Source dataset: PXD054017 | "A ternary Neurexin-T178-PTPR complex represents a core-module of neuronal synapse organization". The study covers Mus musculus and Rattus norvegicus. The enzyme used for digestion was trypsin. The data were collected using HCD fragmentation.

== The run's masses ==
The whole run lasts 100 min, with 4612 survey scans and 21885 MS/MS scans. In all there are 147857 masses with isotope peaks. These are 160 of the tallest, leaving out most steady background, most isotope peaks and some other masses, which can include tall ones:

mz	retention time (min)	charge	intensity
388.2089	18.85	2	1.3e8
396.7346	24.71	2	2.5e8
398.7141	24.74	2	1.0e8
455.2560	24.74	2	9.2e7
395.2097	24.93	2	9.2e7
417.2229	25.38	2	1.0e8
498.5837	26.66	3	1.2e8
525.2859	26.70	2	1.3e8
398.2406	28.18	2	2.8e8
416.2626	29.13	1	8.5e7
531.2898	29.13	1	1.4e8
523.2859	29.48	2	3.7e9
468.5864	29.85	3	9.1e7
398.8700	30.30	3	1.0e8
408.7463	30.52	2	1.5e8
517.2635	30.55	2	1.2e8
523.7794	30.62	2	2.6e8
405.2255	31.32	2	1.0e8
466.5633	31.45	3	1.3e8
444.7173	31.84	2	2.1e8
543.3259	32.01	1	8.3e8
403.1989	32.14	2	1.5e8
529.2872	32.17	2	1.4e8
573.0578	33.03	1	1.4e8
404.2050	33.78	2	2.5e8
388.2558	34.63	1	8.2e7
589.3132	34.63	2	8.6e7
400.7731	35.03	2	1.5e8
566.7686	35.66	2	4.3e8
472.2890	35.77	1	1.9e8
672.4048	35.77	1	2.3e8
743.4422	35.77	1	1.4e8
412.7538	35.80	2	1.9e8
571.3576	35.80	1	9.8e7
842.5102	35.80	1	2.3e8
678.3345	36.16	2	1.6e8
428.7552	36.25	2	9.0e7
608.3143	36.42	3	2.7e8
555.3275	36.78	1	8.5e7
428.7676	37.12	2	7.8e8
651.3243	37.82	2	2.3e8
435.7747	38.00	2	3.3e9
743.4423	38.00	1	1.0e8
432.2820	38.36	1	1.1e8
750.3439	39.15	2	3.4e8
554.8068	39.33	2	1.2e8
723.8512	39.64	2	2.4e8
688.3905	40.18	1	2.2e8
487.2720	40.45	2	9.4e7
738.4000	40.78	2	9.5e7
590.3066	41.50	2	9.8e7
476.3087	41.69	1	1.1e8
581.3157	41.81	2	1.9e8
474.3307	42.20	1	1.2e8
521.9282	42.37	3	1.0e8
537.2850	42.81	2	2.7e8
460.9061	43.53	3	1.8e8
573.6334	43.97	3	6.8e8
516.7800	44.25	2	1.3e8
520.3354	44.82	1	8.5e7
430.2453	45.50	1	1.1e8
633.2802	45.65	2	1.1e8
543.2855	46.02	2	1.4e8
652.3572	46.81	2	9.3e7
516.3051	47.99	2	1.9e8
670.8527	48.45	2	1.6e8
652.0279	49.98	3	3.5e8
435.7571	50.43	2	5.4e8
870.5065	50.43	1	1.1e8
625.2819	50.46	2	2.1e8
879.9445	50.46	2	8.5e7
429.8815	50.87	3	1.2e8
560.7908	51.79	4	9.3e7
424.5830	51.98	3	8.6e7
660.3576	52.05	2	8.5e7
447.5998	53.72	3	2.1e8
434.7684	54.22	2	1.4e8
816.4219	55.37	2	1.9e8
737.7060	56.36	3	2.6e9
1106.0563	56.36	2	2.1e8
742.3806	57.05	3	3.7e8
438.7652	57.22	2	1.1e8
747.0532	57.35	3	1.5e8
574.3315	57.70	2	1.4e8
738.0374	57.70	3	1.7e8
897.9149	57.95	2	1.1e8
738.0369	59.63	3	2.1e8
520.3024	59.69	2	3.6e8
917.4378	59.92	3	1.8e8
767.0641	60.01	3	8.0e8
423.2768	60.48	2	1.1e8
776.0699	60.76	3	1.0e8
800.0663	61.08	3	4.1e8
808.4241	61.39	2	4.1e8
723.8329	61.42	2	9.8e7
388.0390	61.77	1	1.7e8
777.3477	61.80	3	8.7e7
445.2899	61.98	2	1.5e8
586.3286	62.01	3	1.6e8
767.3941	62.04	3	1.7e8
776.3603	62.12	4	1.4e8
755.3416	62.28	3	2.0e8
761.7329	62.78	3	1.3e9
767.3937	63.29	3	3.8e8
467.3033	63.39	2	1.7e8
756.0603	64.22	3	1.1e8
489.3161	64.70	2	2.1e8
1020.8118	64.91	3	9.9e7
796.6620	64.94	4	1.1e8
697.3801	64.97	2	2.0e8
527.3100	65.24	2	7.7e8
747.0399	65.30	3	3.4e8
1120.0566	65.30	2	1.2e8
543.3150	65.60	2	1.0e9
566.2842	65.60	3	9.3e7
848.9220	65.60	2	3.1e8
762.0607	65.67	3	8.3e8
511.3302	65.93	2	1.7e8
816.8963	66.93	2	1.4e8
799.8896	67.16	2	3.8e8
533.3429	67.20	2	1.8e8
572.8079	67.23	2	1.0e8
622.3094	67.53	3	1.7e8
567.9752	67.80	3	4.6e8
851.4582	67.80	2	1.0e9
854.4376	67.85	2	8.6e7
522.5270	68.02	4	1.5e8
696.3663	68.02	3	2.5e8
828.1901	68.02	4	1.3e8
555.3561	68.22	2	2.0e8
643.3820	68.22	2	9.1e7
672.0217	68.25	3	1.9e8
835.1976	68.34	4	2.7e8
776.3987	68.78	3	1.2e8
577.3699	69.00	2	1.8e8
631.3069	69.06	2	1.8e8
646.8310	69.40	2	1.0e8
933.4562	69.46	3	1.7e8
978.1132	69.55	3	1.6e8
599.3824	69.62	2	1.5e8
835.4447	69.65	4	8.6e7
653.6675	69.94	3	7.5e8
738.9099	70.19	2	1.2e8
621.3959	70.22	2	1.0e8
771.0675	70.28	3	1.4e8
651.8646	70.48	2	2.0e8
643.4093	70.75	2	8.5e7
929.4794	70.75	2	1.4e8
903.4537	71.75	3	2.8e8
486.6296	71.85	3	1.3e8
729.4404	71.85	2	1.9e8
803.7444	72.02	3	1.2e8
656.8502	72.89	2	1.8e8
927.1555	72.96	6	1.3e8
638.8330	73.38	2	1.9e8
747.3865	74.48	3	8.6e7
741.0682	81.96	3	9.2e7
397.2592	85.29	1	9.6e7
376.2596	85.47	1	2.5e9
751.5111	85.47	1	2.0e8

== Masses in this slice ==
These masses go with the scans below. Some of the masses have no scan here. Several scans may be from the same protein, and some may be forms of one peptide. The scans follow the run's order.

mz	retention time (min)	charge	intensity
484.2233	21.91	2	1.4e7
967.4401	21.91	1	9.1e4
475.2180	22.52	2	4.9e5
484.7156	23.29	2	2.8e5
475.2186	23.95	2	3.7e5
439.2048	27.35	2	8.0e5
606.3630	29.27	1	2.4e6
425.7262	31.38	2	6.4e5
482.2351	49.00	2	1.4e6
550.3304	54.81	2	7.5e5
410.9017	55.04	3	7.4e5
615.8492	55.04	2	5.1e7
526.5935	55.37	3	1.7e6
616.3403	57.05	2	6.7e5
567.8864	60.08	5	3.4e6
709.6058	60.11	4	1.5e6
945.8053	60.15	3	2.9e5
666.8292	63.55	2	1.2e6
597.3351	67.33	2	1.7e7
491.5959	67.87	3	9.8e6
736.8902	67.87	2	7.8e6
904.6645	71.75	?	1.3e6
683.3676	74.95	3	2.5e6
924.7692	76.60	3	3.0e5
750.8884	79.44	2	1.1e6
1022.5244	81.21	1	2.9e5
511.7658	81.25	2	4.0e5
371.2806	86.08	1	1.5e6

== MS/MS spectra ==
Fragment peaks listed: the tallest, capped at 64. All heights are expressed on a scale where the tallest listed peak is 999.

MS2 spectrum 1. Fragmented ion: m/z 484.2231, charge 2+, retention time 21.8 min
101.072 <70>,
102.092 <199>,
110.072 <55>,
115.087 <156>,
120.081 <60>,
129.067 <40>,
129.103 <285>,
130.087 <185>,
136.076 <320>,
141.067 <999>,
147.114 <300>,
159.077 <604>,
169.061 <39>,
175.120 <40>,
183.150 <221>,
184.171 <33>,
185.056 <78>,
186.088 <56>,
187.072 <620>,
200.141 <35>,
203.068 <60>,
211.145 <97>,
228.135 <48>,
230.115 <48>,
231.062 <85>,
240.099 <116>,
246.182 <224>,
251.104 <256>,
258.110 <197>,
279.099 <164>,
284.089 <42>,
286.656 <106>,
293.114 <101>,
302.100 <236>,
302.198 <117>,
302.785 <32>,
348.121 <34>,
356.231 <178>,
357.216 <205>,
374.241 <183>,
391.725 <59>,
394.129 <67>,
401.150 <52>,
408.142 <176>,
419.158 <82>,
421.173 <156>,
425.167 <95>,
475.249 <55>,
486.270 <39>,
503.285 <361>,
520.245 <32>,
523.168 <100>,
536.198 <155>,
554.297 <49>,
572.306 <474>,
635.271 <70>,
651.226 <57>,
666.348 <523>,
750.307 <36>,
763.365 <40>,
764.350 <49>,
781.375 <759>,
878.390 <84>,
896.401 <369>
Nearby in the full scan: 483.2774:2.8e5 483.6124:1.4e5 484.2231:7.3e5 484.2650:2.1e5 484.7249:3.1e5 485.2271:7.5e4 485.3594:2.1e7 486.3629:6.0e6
Sequence: ADDYEQVK
Confidence: 99%
Marked peaks:
y6 781.375
b2 187.072
a2 159.077
y5 666.348
y7 896.401
y4 503.285
imm. Y 136.076
y1 147.114
y1-H2O 129.103
internal-DY-CO 251.104
b3 302.100
y2 246.182
y3-NH3 357.216
internal-EQ 258.110
y1-NH3 130.087
y3 374.241
y3-H2O 356.231
internal-DYE 408.142
internal-DY 279.099
internal-YEQ 421.173
internal-DYEQ 536.198
internal-EQ-H2O 240.099
internal-YE 293.114
internal-DDYE 523.168
internal-DD 231.062
y7-H2O 878.390
imm. Q 101.072
internal-DDY 394.129
internal-DD-CO 203.068
y6-NH3 764.350
internal-EQ-CO 230.115
internal-QV 228.135
b3-H2O 284.089
y6-H2O 763.365
b2-H2O 169.061
internal-QV-CO 200.141
internal-YEQV 520.245

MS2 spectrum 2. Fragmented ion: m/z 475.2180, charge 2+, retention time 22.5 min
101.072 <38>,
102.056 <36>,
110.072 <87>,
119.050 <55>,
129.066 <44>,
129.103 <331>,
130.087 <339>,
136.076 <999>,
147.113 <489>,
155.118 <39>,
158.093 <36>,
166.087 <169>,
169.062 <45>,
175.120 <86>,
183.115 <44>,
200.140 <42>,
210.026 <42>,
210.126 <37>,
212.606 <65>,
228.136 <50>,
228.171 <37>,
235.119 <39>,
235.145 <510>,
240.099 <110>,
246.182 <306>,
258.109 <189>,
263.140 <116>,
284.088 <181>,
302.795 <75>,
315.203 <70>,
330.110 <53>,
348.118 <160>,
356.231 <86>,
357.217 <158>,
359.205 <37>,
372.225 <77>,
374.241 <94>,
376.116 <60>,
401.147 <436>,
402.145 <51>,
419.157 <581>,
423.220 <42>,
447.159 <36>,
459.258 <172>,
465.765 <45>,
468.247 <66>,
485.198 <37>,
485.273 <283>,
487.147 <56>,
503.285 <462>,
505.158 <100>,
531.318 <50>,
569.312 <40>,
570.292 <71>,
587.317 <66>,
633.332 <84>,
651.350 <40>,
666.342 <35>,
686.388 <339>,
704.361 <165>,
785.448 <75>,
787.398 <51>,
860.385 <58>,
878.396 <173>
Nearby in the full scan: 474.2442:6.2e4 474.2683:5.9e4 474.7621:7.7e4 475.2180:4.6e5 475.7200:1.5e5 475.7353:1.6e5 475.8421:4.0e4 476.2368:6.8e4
Relative to scan 1, the neutral mass is about 18.01 Da lighter. Recurring here: scan 1's y1, y2, y3, y4 and y5. Shifted by that mass: scan 1's b2 to 169.062, b3 to 284.088, y7 to 878.396.
Sequence: AD[Dehydrated]DYEQVK
Confidence: 80%
Alternative assignments: ADD[Dehydrated]YEQVK (confidence 5%)
The doubt is over which residue is modified.
Marked peaks (top candidate):
imm. Y 136.076
a4 419.157
y1 147.113
y4 503.285
y1-NH3 130.087
y1-H2O 129.103
y2 246.182
y4-H2O 485.273
internal-EQ 258.109
b3 284.088
y7 878.396
y3-NH3 357.217
internal-EQ-H2O 240.099
internal-D[Dehydrated]DYE 505.158
y3 374.241
y3-H2O 356.231
internal-D[Dehydrated]DY 376.116
y7-H2O 860.385
internal-QV 228.136
b2 169.062
internal-QV-CO 200.140
imm. Q 101.072
y2-H2O 228.171
b4 447.159
imm. E 102.056
y5 666.342

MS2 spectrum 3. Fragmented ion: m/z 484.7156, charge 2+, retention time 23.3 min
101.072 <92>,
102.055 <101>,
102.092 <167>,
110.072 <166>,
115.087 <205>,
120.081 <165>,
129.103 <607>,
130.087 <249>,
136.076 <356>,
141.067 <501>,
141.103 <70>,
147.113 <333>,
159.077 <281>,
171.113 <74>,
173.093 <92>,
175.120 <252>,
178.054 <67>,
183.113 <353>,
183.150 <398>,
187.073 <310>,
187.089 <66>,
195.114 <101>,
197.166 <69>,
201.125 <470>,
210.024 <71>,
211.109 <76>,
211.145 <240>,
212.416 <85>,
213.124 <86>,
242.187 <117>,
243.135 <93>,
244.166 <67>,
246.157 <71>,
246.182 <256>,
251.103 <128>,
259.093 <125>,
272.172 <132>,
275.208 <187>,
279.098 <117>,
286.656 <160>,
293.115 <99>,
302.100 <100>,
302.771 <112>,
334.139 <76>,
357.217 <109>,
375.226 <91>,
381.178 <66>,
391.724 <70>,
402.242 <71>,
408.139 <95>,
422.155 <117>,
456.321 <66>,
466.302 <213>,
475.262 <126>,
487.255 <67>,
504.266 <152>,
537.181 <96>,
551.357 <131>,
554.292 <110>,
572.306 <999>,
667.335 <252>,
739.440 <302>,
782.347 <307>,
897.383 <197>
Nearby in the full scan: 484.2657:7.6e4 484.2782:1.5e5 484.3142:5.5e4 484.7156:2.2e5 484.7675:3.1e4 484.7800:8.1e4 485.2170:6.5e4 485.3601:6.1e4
Relative to scan 1, the neutral mass is about 0.99 Da heavier. Shared peaks include scan 1's b2, b3, y1 and y2. Shifted by that mass: that scan's y3 to 375.226, y4 to 504.266, y5 to 667.335, y6 to 782.347, y7 to 897.383.
Sequence: ADDYEQ[Deamidated]VK
Confidence: 99%
Marked peaks:
y1-H2O 129.103
imm. Y 136.076
y1 147.113
b2 187.073
y6 782.347
a2 159.077
y2 246.182
y5 667.335
y1-NH3 130.087
y7 897.383
y4 504.266
internal-YEQ[Deamidated] 422.155
y3-H2O 357.217
imm. E 102.055
b3 302.100
internal-DYEQ[Deamidated] 537.181
internal-DYE 408.139
y3 375.226

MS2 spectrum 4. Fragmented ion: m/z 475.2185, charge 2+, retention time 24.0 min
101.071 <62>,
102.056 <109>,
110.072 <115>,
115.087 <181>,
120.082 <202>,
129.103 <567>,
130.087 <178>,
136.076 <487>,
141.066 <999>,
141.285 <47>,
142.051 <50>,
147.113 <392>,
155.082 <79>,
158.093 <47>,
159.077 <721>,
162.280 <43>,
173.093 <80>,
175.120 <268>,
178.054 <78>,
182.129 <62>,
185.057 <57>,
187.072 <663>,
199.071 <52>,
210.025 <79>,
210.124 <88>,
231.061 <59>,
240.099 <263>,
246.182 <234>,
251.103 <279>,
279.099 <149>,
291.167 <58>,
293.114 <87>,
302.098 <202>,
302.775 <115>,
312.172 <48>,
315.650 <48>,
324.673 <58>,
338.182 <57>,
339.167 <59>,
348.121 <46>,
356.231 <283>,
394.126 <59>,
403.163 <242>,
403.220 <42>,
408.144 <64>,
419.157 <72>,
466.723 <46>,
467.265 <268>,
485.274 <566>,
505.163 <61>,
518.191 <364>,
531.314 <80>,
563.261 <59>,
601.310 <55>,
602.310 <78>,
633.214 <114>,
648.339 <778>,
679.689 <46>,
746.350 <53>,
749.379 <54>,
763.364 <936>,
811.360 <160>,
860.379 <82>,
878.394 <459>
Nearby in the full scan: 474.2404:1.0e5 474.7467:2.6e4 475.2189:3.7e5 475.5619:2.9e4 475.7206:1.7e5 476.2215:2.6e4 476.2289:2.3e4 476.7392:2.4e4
Compared with scan 1, this peptide measures about 18.01 Da lighter. The peaks in common include scan 1's b2, b3, y1 and y2. Shifted by that mass: that scan's y4 to 485.274, y5 to 648.339, y6 to 763.364, y7 to 878.394.
Sequence: ADDYE[Dehydrated]QVK
Confidence: 80%
Marked peaks:
y6 763.364
y5 648.339
a2 159.077
b2 187.072
y1-H2O 129.103
y4 485.274
imm. Y 136.076
y7 878.394
y1 147.113
internal-DYE[Dehydrated]Q 518.191
y3-H2O 356.231
internal-DY-CO 251.103
y4-H2O 467.265
internal-E[Dehydrated]Q 240.099
internal-YE[Dehydrated]Q 403.163
y2 246.182
b3 302.098
y1-NH3 130.087
internal-DY 279.099
y7-H2O 860.379
imm. Q 101.071
internal-DD 231.061
internal-DDY 394.126
internal-E[Dehydrated]QV 339.167
y5++ 324.673

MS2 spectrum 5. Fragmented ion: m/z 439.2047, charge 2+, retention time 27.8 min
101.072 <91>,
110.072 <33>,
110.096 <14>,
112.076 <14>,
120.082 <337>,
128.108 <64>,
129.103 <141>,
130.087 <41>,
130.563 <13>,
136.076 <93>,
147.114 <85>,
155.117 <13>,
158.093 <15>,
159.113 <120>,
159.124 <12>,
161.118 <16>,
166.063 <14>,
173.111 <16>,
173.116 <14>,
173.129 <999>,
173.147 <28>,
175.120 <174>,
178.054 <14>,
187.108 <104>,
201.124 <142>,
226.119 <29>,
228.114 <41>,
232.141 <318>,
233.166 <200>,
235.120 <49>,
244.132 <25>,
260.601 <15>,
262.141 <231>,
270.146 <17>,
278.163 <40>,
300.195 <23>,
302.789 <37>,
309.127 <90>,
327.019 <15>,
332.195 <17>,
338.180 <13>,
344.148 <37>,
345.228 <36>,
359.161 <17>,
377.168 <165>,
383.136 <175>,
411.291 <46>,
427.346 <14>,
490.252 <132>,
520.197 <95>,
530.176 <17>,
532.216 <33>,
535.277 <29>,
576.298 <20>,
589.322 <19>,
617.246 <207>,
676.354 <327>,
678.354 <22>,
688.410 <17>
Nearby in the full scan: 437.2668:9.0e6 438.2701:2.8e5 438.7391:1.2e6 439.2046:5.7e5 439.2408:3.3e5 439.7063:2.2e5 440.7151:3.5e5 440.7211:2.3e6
Sequence: LFPHC[Trioxidation]GR
Confidence: 90%
Marked peaks:
imm. F 120.082
y2 232.141
y5 617.246
a2 233.166
y3 383.136
y1 175.120
y4 520.197
y5++ 309.127
imm. H 110.072
y1-NH3 158.093
y4++ 260.601

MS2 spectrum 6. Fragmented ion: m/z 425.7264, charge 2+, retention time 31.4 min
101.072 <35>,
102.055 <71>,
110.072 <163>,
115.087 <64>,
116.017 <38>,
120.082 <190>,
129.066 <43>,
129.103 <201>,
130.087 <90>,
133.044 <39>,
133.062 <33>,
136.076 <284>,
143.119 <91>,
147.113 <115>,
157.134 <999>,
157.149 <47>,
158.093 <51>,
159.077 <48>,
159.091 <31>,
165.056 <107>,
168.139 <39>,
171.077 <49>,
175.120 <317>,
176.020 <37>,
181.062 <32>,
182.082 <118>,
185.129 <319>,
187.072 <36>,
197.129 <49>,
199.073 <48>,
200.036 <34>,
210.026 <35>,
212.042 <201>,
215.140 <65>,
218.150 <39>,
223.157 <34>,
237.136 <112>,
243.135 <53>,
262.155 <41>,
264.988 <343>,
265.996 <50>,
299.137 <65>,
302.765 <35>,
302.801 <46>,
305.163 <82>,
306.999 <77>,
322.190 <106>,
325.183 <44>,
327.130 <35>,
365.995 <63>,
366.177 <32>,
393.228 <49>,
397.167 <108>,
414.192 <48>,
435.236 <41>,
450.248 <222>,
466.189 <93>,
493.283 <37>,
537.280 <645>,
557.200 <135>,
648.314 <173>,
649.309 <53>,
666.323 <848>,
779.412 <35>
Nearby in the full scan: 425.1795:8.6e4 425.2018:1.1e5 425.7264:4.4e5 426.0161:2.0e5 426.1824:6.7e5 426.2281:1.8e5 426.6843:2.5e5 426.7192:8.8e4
Sequence: ALESGAFR
Confidence: 99%
Marked peaks:
a2 157.134
y6 666.323
y5 537.280
b2 185.129
y1 175.120
y4 450.248
imm. F 120.082
y6-H2O 648.314
y2 322.190
y2-NH3 305.163
imm. E 102.055
internal-LE-CO 215.140
internal-LE 243.135
y1-NH3 158.093
y3 393.228
internal-GA 129.066
y7 779.412
internal-GA-CO 101.072

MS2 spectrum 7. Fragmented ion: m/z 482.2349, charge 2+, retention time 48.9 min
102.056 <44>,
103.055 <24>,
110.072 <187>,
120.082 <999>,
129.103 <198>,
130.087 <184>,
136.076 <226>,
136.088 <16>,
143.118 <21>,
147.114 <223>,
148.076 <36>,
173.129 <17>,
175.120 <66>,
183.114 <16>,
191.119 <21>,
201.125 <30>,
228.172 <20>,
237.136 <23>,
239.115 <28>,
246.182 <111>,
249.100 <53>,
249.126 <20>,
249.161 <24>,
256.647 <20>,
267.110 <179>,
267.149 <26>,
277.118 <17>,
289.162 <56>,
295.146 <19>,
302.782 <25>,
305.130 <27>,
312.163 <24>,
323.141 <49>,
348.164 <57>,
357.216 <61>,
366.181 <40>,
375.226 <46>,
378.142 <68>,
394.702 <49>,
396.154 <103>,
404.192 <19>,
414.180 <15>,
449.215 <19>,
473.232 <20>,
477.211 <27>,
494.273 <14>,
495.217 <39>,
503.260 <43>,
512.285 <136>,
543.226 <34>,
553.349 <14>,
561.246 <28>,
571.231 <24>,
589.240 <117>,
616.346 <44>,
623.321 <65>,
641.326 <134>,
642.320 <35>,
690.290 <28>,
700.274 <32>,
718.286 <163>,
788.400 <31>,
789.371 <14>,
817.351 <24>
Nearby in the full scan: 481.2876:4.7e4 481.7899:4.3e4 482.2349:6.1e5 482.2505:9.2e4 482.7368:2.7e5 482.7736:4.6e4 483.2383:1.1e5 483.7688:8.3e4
Sequence: [Formyl]-FFEHEVK
Confidence: 90%
Marked peaks:
imm. F 120.082
y1 147.114
y1-H2O 129.103
imm. H 110.072
y1-NH3 130.087
internal-EH 267.110
b5 718.286
y4 512.285
y5 641.326
b4 589.240
y2 246.182
internal-EHE 396.154
internal-EHE-H2O 378.142
y5-H2O 623.321
y3-H2O 357.216
internal-EH-H2O 249.100
y6++ 394.702
b2 323.141
y3 375.226
imm. E 102.056
internal-HEV 366.181
a1 148.076
internal-FEHE 543.226
b5-H2O 700.274
y6 788.400
internal-EH-CO 239.115
a5 690.290
a4 561.246
b2-H2O 305.130
y5-H2O++ 312.163
b4-H2O 571.231
b6 817.351
y2-H2O 228.172
internal-FE-CO 249.126
y4++ 256.647
precursor-H2O++ 473.232
a2 295.146
internal-FE 277.118
internal-FEH 414.180
y4-H2O 494.273

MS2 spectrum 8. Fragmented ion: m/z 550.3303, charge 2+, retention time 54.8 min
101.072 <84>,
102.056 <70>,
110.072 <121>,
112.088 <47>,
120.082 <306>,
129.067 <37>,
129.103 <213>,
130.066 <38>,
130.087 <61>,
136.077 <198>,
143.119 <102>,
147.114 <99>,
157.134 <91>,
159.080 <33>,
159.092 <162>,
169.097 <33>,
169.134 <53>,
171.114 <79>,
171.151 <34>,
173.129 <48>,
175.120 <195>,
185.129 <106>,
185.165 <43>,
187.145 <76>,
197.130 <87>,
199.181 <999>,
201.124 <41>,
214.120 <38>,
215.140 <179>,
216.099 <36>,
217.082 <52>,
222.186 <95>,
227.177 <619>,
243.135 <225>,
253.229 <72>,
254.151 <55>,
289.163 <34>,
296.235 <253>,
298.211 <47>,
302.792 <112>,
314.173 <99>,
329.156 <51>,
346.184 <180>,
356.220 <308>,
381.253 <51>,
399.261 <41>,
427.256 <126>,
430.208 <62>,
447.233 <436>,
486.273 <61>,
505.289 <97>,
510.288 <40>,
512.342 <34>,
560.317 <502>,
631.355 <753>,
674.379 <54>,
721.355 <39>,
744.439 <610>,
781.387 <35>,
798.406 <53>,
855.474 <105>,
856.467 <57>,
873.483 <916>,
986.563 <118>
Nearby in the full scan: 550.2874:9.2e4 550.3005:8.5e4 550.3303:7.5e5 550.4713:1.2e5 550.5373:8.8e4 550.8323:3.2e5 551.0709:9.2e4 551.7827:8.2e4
Sequence: LLELALTGNR
Confidence: 99%
Marked peaks:
a2 199.181
y8 873.483
y6 631.355
b2 227.177
y7 744.439
y5 560.317
y4 447.233
b3 356.220
internal-LE 243.135
y1 175.120
y3 346.184
internal-LT 215.140
internal-LELA 427.256
y9 986.563
internal-LA 185.129
y8-H2O 855.474
internal-ELA 314.173
internal-LA-CO 157.134
internal-LT-H2O 197.130
internal-LT-CO 187.145
imm. E 102.056
y4-NH3 430.208
y3-NH3 329.156
internal-LAL 298.211
imm. R-NH3 112.088
internal-LALT 399.261
y2 289.163

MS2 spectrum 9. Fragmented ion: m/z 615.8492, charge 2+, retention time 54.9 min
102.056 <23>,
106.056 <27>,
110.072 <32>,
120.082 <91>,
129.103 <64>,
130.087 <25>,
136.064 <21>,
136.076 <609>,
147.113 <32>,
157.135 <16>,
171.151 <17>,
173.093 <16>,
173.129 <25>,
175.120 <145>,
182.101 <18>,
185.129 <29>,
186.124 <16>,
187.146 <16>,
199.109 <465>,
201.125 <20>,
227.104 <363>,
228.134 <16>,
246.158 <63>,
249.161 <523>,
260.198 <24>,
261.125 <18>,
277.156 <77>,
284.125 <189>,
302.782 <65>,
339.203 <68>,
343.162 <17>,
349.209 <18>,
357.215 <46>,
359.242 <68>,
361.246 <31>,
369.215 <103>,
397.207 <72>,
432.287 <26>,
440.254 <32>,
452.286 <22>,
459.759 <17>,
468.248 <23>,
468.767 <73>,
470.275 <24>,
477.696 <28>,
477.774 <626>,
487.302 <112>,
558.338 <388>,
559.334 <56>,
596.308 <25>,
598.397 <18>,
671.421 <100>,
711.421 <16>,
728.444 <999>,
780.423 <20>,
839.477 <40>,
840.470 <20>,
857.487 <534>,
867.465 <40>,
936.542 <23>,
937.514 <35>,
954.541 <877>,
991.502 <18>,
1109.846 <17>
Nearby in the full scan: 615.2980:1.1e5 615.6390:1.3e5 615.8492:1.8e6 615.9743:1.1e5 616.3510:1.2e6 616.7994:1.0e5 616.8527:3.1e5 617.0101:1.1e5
Sequence: LYPEGLAQLAR
Confidence: 99%
Marked peaks:
y7 728.444
y9 954.541
y9++ 477.774
imm. Y 136.076
y8 857.487
a2 249.161
internal-PE-CO 199.109
y5 558.338
internal-PE 227.104
internal-PEG 284.125
y1 175.120
y4 487.302
y6 671.421
b2 277.156
y9-H2O++ 468.767
internal-PEGL 397.207
y3 359.242
y2 246.158
y8-H2O 839.477
y9-NH3 937.514
internal-LA 185.129
internal-PEGLAQ 596.308
y4-NH3 470.275
imm. E 102.056
internal-PEGLA 468.248
internal-YP 261.125
internal-LA-CO 157.135
y7-NH3 711.421

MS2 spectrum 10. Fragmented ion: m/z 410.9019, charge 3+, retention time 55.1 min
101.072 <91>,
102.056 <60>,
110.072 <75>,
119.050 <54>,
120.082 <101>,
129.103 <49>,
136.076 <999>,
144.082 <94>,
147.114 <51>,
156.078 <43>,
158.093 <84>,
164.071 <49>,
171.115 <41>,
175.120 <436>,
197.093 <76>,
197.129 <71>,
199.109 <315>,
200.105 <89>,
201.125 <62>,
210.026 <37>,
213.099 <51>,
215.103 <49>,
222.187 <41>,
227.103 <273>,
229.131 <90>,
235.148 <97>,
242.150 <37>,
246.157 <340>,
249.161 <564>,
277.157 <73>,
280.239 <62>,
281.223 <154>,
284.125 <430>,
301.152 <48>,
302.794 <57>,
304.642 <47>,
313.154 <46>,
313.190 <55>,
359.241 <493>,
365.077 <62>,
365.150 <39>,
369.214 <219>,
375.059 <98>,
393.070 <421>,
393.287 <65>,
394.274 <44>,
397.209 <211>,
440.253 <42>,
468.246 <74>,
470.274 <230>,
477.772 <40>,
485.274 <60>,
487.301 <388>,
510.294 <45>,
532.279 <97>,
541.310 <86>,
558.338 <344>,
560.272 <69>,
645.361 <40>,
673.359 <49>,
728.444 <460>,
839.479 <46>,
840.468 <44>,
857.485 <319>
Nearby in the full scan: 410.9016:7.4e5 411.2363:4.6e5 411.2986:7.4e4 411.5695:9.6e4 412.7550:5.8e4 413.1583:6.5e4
Same neutral mass as scan 9, in a different charge state and at about the same time. Recurring here: scan 9's y1, y2, y3, y4, y5, y7, y8 and y9++.
Sequence: LYPEGLAQLAR
Confidence: 99%
Marked peaks:
imm. Y 136.076
a2 249.161
y3 359.241
y7 728.444
y1 175.120
internal-PEG 284.125
y4 487.301
y5 558.338
y2 246.157
y8 857.485
internal-PE-CO 199.109
internal-PE 227.103
y4-NH3 470.274
internal-PEGL 397.209
a5 532.279
imm. Q 101.072
y2-NH3 229.131
internal-AQ 200.105
y5-NH3 541.310
y1-NH3 158.093
internal-PEGLA 468.246
b2 277.157
b5 560.272
imm. E 102.056
internal-LAQ 313.190
b6 673.359
y8-H2O 839.479
y8-NH3 840.468
internal-GL 171.115
a6 645.361
y9++ 477.772
internal-QL 242.150

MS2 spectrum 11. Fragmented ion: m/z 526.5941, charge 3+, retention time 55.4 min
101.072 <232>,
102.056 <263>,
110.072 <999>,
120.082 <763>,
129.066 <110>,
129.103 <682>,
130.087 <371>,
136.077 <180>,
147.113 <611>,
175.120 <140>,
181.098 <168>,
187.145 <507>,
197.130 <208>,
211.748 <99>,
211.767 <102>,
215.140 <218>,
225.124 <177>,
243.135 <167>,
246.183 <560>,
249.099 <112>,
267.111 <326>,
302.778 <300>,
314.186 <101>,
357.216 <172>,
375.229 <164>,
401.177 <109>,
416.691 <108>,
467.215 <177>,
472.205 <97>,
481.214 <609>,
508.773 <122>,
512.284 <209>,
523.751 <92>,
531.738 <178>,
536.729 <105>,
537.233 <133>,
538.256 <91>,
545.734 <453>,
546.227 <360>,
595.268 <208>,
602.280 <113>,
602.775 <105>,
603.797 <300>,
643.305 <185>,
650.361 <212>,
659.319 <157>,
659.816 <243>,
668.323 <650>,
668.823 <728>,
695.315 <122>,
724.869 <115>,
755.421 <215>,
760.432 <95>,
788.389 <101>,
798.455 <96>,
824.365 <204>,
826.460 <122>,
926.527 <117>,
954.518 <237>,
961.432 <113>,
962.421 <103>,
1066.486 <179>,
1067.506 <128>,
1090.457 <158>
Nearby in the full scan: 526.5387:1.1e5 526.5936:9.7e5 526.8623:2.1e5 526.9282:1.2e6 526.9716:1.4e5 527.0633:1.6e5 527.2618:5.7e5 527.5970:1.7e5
Against scan 7, this peptide measures about 614.31 Da heavier. Shared peaks include that scan's y1, y2, y3, y4 and y6.
Sequence: [Formyl]-TLEDRFFEHEVK
Confidence: 85%
Marked peaks:
imm. H 110.072
imm. F 120.082
y10++ isotope 668.823
y1-H2O 129.103
y10++ 668.323
y1 147.113
y2 246.183
y1-NH3 130.087
internal-EH 267.111
y9++ 603.797
a1 102.056
y10-NH3++ 659.816
a2 215.140
y4 512.284
b5 643.305
b8 1066.486
b2-H2O 225.124
y3-H2O 357.216
b2 243.135
y3 375.229
y10-H2O++ 659.319
y11++ 724.869
b9++ 602.280
internal-EH-H2O 249.099
internal-EDR 401.177
y6 788.389

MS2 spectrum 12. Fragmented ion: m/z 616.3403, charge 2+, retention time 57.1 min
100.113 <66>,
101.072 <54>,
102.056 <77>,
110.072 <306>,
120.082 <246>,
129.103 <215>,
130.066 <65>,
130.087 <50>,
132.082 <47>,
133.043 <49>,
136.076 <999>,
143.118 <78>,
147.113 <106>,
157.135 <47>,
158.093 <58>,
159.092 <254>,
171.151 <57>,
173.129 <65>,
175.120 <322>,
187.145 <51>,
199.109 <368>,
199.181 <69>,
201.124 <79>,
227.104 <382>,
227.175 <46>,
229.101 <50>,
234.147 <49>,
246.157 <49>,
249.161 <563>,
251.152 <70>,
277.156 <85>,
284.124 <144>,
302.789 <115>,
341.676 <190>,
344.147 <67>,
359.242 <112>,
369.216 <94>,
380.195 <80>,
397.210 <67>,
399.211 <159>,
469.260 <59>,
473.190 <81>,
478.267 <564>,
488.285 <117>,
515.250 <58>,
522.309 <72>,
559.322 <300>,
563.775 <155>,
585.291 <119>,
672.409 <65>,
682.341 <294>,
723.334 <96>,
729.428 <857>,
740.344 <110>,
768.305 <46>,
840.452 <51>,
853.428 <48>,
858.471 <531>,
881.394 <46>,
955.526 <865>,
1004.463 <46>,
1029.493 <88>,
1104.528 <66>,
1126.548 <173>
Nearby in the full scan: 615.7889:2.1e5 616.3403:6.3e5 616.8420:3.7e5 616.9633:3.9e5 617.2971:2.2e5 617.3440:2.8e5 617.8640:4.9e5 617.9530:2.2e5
Against scan 10, this peptide measures about 0.98 Da heavier. Recurring here: scan 10's b2, y1, y2 and y3. Moved by the same mass, divided by the ion's charge: scan 10's y4 to 488.285, y5 to 559.322, y7 to 729.428, y8 to 858.471, y9++ to 478.267.
Sequence: LYPEGLAQ[Deamidated]LAR
Confidence: 99%
Marked peaks:
imm. Y 136.076
y9 955.526
y7 729.428
y9++ 478.267
a2 249.161
y8 858.471
internal-PE 227.104
internal-PE-CO 199.109
y1 175.120
y5 559.322
internal-PEG 284.124
y4 488.285
y3 359.242
b2 277.156
imm. E 102.056
internal-PEGL 397.210
y6 672.409
y9-H2O++ 469.260
y1-NH3 158.093
y2 246.157

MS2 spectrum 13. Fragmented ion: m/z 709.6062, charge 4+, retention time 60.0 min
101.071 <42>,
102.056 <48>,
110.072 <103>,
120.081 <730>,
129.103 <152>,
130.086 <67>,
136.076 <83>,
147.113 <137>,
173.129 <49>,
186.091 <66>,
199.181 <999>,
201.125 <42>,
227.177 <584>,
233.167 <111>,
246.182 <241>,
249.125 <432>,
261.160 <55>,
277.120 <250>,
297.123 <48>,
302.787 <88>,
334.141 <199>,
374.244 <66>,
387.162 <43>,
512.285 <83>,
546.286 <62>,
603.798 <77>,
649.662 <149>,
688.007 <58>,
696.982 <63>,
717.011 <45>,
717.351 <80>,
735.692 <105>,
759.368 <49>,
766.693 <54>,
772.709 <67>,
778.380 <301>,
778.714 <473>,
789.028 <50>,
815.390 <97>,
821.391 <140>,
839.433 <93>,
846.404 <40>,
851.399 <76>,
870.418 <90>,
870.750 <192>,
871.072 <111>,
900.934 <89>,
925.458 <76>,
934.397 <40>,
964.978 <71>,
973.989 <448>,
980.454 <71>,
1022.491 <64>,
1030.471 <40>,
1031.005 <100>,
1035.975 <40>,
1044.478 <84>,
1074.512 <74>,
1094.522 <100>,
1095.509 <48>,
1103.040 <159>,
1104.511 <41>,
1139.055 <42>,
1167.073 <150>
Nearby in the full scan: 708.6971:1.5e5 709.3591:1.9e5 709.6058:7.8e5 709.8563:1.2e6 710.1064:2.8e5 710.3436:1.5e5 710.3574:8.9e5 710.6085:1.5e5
Relative to scan 11, the neutral mass is about 1257.64 Da heavier. Shared peaks include that scan's y1, y2, y4 and y9++.
Sequence: LLFEGAGSNPGDKTLEDRFFEHEVK
Confidence: 99%
Marked peaks:
a2 199.181
imm. F 120.081
b2 227.177
y21+++ isotope 778.714
y16++ 973.989
internal-FE-CO 249.125
y21+++ 778.380
internal-FE 277.120
y2 246.182
internal-FEG 334.141
y23+++ isotope 870.750
y19++ 1103.040
y1-H2O 129.103
y21++ 1167.073
y16+++ 649.662
y22+++ 821.391
y1 147.113
internal-LF-CO 233.167
y19+++ 735.692
imm. H 110.072
y17++ 1031.005
y19-NH3++ 1094.522
y13++ 839.433
y23+++ 870.418
y4 512.285
y9++ 603.798
y15++ 925.458
y18++ 1074.512
y16-H2O++ 964.978
y1-NH3 130.086
b3 374.244
y17-NH3++ 1022.491
y8++ 546.286
internal-LF 261.160
y20+++ 759.368
imm. E 102.056

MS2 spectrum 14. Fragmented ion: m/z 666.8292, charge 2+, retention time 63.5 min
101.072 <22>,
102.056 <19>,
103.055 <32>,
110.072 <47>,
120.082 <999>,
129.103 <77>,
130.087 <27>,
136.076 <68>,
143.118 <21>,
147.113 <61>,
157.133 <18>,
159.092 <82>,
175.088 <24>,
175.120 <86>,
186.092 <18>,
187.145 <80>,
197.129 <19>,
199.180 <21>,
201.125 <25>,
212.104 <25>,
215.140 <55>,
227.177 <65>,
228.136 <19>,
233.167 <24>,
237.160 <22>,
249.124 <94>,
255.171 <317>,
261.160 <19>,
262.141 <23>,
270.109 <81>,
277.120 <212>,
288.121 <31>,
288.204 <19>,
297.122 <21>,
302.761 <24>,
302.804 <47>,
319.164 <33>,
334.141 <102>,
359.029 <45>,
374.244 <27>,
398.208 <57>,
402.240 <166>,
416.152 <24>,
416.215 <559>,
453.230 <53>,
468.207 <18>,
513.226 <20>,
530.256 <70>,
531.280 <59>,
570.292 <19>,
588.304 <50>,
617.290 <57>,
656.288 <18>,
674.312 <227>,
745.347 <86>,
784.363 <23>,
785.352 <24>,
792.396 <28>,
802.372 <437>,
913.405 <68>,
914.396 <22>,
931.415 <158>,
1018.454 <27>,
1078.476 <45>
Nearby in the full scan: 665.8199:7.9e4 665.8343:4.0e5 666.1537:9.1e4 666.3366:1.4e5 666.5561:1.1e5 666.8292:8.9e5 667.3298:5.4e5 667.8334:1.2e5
Sequence: [Formyl]-LLFEGAGSNPGDK
Confidence: 90%
Marked peaks:
imm. F 120.082
y4 416.215
y9 802.372
b2 255.171
y7 674.312
internal-FE 277.120
b3 402.240
y10 931.415
internal-FEG 334.141
internal-FE-CO 249.124
y8 745.347
internal-PGD 270.109
y1-H2O 129.103
y5 530.256
y10-H2O 913.405
a2 227.177
y1 147.113
b4 531.280
y6 617.290
y4-H2O 398.208
b5 588.304
y11 1078.476
y3 319.164
a3 374.244
y1-NH3 130.087
internal-NP 212.104
y9-NH3 785.352
internal-LF-CO 233.167
y2 262.141
y9-H2O 784.363
b2-H2O 237.160
y10-NH3 914.396
y5-NH3 513.226
internal-LF 261.160
b5-H2O 570.292
imm. E 102.056

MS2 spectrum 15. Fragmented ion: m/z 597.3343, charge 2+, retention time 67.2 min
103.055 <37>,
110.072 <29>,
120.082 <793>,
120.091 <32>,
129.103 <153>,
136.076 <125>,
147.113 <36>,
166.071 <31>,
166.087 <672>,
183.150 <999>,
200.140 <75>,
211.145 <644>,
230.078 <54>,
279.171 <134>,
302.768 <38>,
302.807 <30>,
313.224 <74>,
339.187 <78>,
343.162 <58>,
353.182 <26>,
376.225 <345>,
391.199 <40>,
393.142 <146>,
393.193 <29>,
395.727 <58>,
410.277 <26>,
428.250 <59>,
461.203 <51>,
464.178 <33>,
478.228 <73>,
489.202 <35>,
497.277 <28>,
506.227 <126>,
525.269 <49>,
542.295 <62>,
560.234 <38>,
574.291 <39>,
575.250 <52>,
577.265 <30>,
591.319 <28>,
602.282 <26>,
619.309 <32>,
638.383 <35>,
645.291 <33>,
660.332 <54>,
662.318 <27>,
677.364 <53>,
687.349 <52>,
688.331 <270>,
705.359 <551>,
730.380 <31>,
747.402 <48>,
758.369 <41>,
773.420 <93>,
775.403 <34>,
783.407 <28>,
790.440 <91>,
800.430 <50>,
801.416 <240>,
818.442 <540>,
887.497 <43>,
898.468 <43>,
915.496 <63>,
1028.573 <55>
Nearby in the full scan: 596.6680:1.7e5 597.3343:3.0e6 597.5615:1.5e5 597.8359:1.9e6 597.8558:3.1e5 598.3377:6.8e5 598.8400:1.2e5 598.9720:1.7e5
Sequence: AKIDNYIPIF
Confidence: 98%
Marked peaks:
internal-IP-CO 183.150
imm. F 120.082
y1 166.087
internal-IP 211.145
b6 705.359
b7 818.442
y3 376.225
b6-NH3 688.331
b7-NH3 801.416
internal-DNY 393.142
y2 279.171
internal-IDNY 506.227
imm. Y 136.076
b2 200.140
b3 313.224
b8 915.496
b5 542.295
b4 428.250
internal-IDN 343.162
b9 1028.573
internal-DN 230.078
a6 677.364
b6-H2O 687.349
b7-H2O 800.430
b5-NH3 525.269
b8-NH3 898.468
a8 887.497
internal-NYI 391.199
b6++ 353.182

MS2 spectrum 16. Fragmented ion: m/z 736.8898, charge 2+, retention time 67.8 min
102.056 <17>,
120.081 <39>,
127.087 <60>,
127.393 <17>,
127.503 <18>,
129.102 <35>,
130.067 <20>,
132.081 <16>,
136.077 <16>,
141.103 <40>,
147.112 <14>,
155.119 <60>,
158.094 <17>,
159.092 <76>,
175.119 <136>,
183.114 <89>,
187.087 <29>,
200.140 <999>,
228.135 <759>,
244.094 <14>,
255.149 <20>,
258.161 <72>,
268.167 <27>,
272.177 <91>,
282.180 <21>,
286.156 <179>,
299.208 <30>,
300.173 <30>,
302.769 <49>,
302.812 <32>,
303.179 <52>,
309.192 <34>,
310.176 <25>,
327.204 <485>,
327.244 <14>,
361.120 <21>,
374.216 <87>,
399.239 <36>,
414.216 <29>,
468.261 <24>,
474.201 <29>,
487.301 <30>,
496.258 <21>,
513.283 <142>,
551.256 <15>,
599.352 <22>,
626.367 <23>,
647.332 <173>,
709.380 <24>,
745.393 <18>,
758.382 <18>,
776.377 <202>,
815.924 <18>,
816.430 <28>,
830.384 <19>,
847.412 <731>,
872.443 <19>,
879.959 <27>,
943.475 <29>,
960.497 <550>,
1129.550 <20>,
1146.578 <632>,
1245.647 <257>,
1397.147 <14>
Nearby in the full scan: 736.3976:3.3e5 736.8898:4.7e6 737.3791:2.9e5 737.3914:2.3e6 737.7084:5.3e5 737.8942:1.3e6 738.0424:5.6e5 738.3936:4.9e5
Sequence: NIVWIAEC[Carbamidomethyl]IAQR
Confidence: 99%
Marked peaks:
a2 200.140
b2 228.135
y7 847.412
y9 1146.578
y8 960.497
b3 327.204
y10 1245.647
y6 776.377
y2-NH3 286.156
y5 647.332
b4 513.283
y1 175.119
internal-WI-CO 272.177
y3 374.216
imm. W 159.092
y2 303.179
internal-IVW 399.239
b3-H2O 309.192
y4 487.301
a3 299.208
internal-WI 300.173
internal-IAEC[Carbamidomethyl] 474.201
y8-NH3 943.475
b3-NH3 310.176
b5 626.367
b4-NH3 496.258
internal-AEC[Carbamidomethyl] 361.120
y9-NH3 1129.550
y7-NH3 830.384
y1-NH3 158.094
imm. E 102.056

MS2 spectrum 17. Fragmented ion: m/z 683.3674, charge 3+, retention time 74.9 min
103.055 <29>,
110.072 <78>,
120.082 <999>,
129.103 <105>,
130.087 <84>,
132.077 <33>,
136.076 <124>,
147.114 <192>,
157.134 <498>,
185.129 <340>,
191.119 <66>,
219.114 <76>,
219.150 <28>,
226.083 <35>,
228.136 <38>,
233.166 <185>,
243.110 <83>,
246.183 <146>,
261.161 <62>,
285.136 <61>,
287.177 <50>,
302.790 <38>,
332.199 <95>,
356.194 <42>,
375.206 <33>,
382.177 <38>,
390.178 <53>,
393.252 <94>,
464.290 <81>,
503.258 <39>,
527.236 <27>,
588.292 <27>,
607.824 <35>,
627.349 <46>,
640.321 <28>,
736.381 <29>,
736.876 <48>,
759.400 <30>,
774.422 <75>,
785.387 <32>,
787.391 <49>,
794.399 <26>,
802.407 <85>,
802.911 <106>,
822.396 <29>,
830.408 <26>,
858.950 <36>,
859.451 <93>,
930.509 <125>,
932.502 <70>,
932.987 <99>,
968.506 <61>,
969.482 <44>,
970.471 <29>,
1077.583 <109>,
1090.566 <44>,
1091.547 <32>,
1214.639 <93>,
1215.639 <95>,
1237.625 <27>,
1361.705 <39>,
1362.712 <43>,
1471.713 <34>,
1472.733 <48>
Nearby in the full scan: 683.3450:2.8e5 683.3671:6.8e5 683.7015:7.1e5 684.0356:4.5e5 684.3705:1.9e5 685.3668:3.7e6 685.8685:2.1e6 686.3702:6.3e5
Sequence: LAFLNQFHFGVFYAFVK
Confidence: 99%
Marked peaks:
imm. F 120.082
a2 157.134
b2 185.129
y1 147.114
internal-FL-CO 233.166
y2 246.183
y8 930.509
imm. Y 136.076
y9 1077.583
y13++ isotope 802.911
y1-H2O 129.103
b3 332.199
y10 isotope 1215.639
y3 393.252
y10 1214.639
y13++ 802.407
y1-NH3 130.087
internal-NQ 243.110
y4 464.290
imm. H 110.072
internal-AF 219.114
y6 774.422
internal-AF-CO 191.119
internal-FL 261.161
internal-FH 285.136
internal-NQF 390.178
y12-NH3 1472.733
y12-NH3++ 736.876
y5 627.349
y11 isotope 1362.712
internal-LNQ 356.194
y11 1361.705
internal-LN 228.136
internal-FYA 382.177
y14++ 858.950
y10++ 607.824
internal-FLN 375.206
internal-NQFH 527.236

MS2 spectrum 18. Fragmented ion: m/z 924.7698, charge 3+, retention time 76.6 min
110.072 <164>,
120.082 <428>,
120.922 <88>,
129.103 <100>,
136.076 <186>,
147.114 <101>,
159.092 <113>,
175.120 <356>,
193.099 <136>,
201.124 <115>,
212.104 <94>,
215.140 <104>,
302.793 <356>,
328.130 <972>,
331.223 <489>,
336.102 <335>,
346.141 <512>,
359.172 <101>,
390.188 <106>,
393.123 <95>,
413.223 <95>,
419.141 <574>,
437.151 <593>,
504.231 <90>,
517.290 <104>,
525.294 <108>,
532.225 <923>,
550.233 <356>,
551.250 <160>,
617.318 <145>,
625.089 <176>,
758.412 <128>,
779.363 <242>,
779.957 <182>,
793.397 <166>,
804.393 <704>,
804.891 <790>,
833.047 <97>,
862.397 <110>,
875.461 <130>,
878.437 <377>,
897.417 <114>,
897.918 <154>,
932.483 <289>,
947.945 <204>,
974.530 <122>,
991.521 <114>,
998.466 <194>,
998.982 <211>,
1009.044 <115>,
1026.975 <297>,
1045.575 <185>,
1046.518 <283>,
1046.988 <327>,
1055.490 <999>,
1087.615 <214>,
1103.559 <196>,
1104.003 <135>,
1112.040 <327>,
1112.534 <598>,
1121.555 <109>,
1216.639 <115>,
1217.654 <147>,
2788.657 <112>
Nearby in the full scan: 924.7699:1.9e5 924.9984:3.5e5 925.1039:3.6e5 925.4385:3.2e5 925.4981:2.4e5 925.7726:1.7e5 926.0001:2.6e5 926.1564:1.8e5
Sequence: [Formyl]-FC[Carbamidomethyl]TLLGGTTADAMC[Carbamidomethyl]PILEFEADRR
Confidence: 90%
Marked peaks:
y19++ 1055.490
b4-H2O 532.225
y13++ isotope 804.891
y13++ 804.393
y20++ isotope 1112.534
b3 437.151
b3-H2O 419.141
y2 331.223
imm. F 120.082
b4 550.233
y1 175.120
b2 336.102
y20++ 1112.040
y19-NH3++ 1046.988
y18++ 1026.975
y16++ 947.945
y17++ 998.466
y6 793.397
y15++ isotope 897.918
y15++ 897.417
internal-TL 215.140
y4 517.290

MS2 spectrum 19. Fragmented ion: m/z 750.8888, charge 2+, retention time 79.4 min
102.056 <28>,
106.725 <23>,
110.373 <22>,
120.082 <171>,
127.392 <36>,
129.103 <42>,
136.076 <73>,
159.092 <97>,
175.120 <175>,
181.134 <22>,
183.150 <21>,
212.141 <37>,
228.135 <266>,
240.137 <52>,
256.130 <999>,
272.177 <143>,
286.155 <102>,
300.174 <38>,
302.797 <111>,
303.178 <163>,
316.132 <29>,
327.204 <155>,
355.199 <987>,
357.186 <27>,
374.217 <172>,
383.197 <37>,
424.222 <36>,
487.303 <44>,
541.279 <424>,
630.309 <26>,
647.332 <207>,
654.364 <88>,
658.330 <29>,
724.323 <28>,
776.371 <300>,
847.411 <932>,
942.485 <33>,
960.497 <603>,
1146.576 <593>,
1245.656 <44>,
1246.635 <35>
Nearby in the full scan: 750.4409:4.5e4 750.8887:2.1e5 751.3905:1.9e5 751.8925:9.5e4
Against scan 16, this peptide measures about 28.00 Da heavier. The peaks in common include scan 16's y3, y4, y5, y6, y7, y8, y9 and y10. Moved by the same mass: that scan's b2 to 256.130, b3 to 355.199, b4 to 541.279, b5 to 654.364.
Sequence: [Formyl]-NIVWIAEC[Carbamidomethyl]IAQR
Confidence: 90%
Marked peaks:
b2 256.130
b3 355.199
y7 847.411
y8 960.497
y9 1146.576
b4 541.279
y6 776.371
a2 228.135
y5 647.332
y1 175.120
y3 374.217
y2 303.178
a3 327.204
internal-WI-CO 272.177
y2-NH3 286.155
imm. W 159.092
b5 654.364
y10 1245.656
y4 487.303
internal-WI 300.174
y8-H2O 942.485
imm. E 102.056
y3-NH3 357.186
y5-NH3 630.309

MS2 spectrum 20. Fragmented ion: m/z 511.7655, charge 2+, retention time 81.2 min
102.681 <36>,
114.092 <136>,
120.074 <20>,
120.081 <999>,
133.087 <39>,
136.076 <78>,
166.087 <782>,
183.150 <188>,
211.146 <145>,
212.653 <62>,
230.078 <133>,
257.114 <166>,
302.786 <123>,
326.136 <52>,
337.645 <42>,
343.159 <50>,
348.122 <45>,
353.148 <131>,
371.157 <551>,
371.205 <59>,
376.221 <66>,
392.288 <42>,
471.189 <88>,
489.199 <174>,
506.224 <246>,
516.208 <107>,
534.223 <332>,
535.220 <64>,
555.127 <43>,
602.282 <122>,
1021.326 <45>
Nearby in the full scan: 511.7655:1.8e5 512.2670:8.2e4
Relative to scan 15, this peptide measures about 171.14 Da lighter. Shared peaks include scan 15's y1 and y3. Moved by the same mass: that scan's b4 to 257.114 (b2 here), b5 to 371.157 (b3 here), b6 to 534.223 (b4 here).
Sequence: [Formyl]-IDNYIPIF
Confidence: 85%
Marked peaks:
imm. F 120.081
y1 166.087
b3 371.157
b4 534.223
a4 506.224
internal-IP-CO 183.150
b2 257.114
internal-IP 211.146
a1 114.092
internal-DN 230.078
b3-H2O 353.148
b4-H2O 516.208
imm. Y 136.076
y3 376.221
a3 343.159

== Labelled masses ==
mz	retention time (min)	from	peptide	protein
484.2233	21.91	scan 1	ADDYEQVK	Atp6v0d1
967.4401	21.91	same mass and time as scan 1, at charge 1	ADDYEQVK	Atp6v0d1
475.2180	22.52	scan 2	AD[Dehydrated]DYEQVK (site uncertain)	Atp6v0d1
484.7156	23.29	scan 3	ADDYEQ[Deamidated]VK	Atp6v0d1
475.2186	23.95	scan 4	ADDYE[Dehydrated]QVK (uncertain)	Atp6v0d1, if the peptide is right
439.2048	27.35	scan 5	LFPHC[Trioxidation]GR	Atp6v0d1
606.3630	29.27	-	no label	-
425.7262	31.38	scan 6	ALESGAFR	Lrrc24
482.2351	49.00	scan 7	[Formyl]-FFEHEVK	Atp6v0d1
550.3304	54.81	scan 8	LLELALTGNR	Lrrc24
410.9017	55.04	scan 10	LYPEGLAQLAR	Atp6v0d1
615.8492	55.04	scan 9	LYPEGLAQLAR	Atp6v0d1
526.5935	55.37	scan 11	[Formyl]-TLEDRFFEHEVK	Atp6v0d1
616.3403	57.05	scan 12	LYPEGLAQ[Deamidated]LAR	Atp6v0d1
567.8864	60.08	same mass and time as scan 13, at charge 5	LLFEGAGSNPGDKTLEDRFFEHEVK	Atp6v0d1
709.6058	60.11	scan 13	LLFEGAGSNPGDKTLEDRFFEHEVK	Atp6v0d1
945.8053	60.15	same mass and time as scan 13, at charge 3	LLFEGAGSNPGDKTLEDRFFEHEVK	Atp6v0d1
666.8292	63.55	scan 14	[Formyl]-LLFEGAGSNPGDK	Atp6v0d1
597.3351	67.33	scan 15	AKIDNYIPIF	Atp6v0d1
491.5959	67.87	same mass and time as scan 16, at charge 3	NIVWIAEC[Carbamidomethyl]IAQR	Atp6v0d1
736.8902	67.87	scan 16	NIVWIAEC[Carbamidomethyl]IAQR	Atp6v0d1
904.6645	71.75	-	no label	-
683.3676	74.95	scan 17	LAFLNQFHFGVFYAFVK	Atp6v0d1
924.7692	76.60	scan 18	[Formyl]-FC[Carbamidomethyl]TLLGGTTADAMC[Carbamidomethyl]PILEFEADRR	Atp6v0d1
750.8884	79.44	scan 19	[Formyl]-NIVWIAEC[Carbamidomethyl]IAQR	Atp6v0d1
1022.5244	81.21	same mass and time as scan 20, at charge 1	[Formyl]-IDNYIPIF	Atp6v0d1
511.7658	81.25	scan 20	[Formyl]-IDNYIPIF	Atp6v0d1
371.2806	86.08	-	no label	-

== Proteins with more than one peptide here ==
- Scans 1, 2, 3, 5, 7, 9, 10, 11, 12, 13, 14, 15, 16, 17, 18, 19 and 20: 12 peptides of V-type proton ATPase subunit d 1 (Atp6v0d1, P51863, Mus musculus). These scans cover residues 196-219, 240-265, 276-300, 304-320, 328-339 and 342-351 of its 351 residues. Scan 4 may belong here too.
- Scans 6 and 8: 2 peptides of Leucine-rich repeat-containing protein 24 (Lrrc24, Q8BHA1, Mus musculus). These scans cover residues 96-103 and 108-117 of its 521 residues.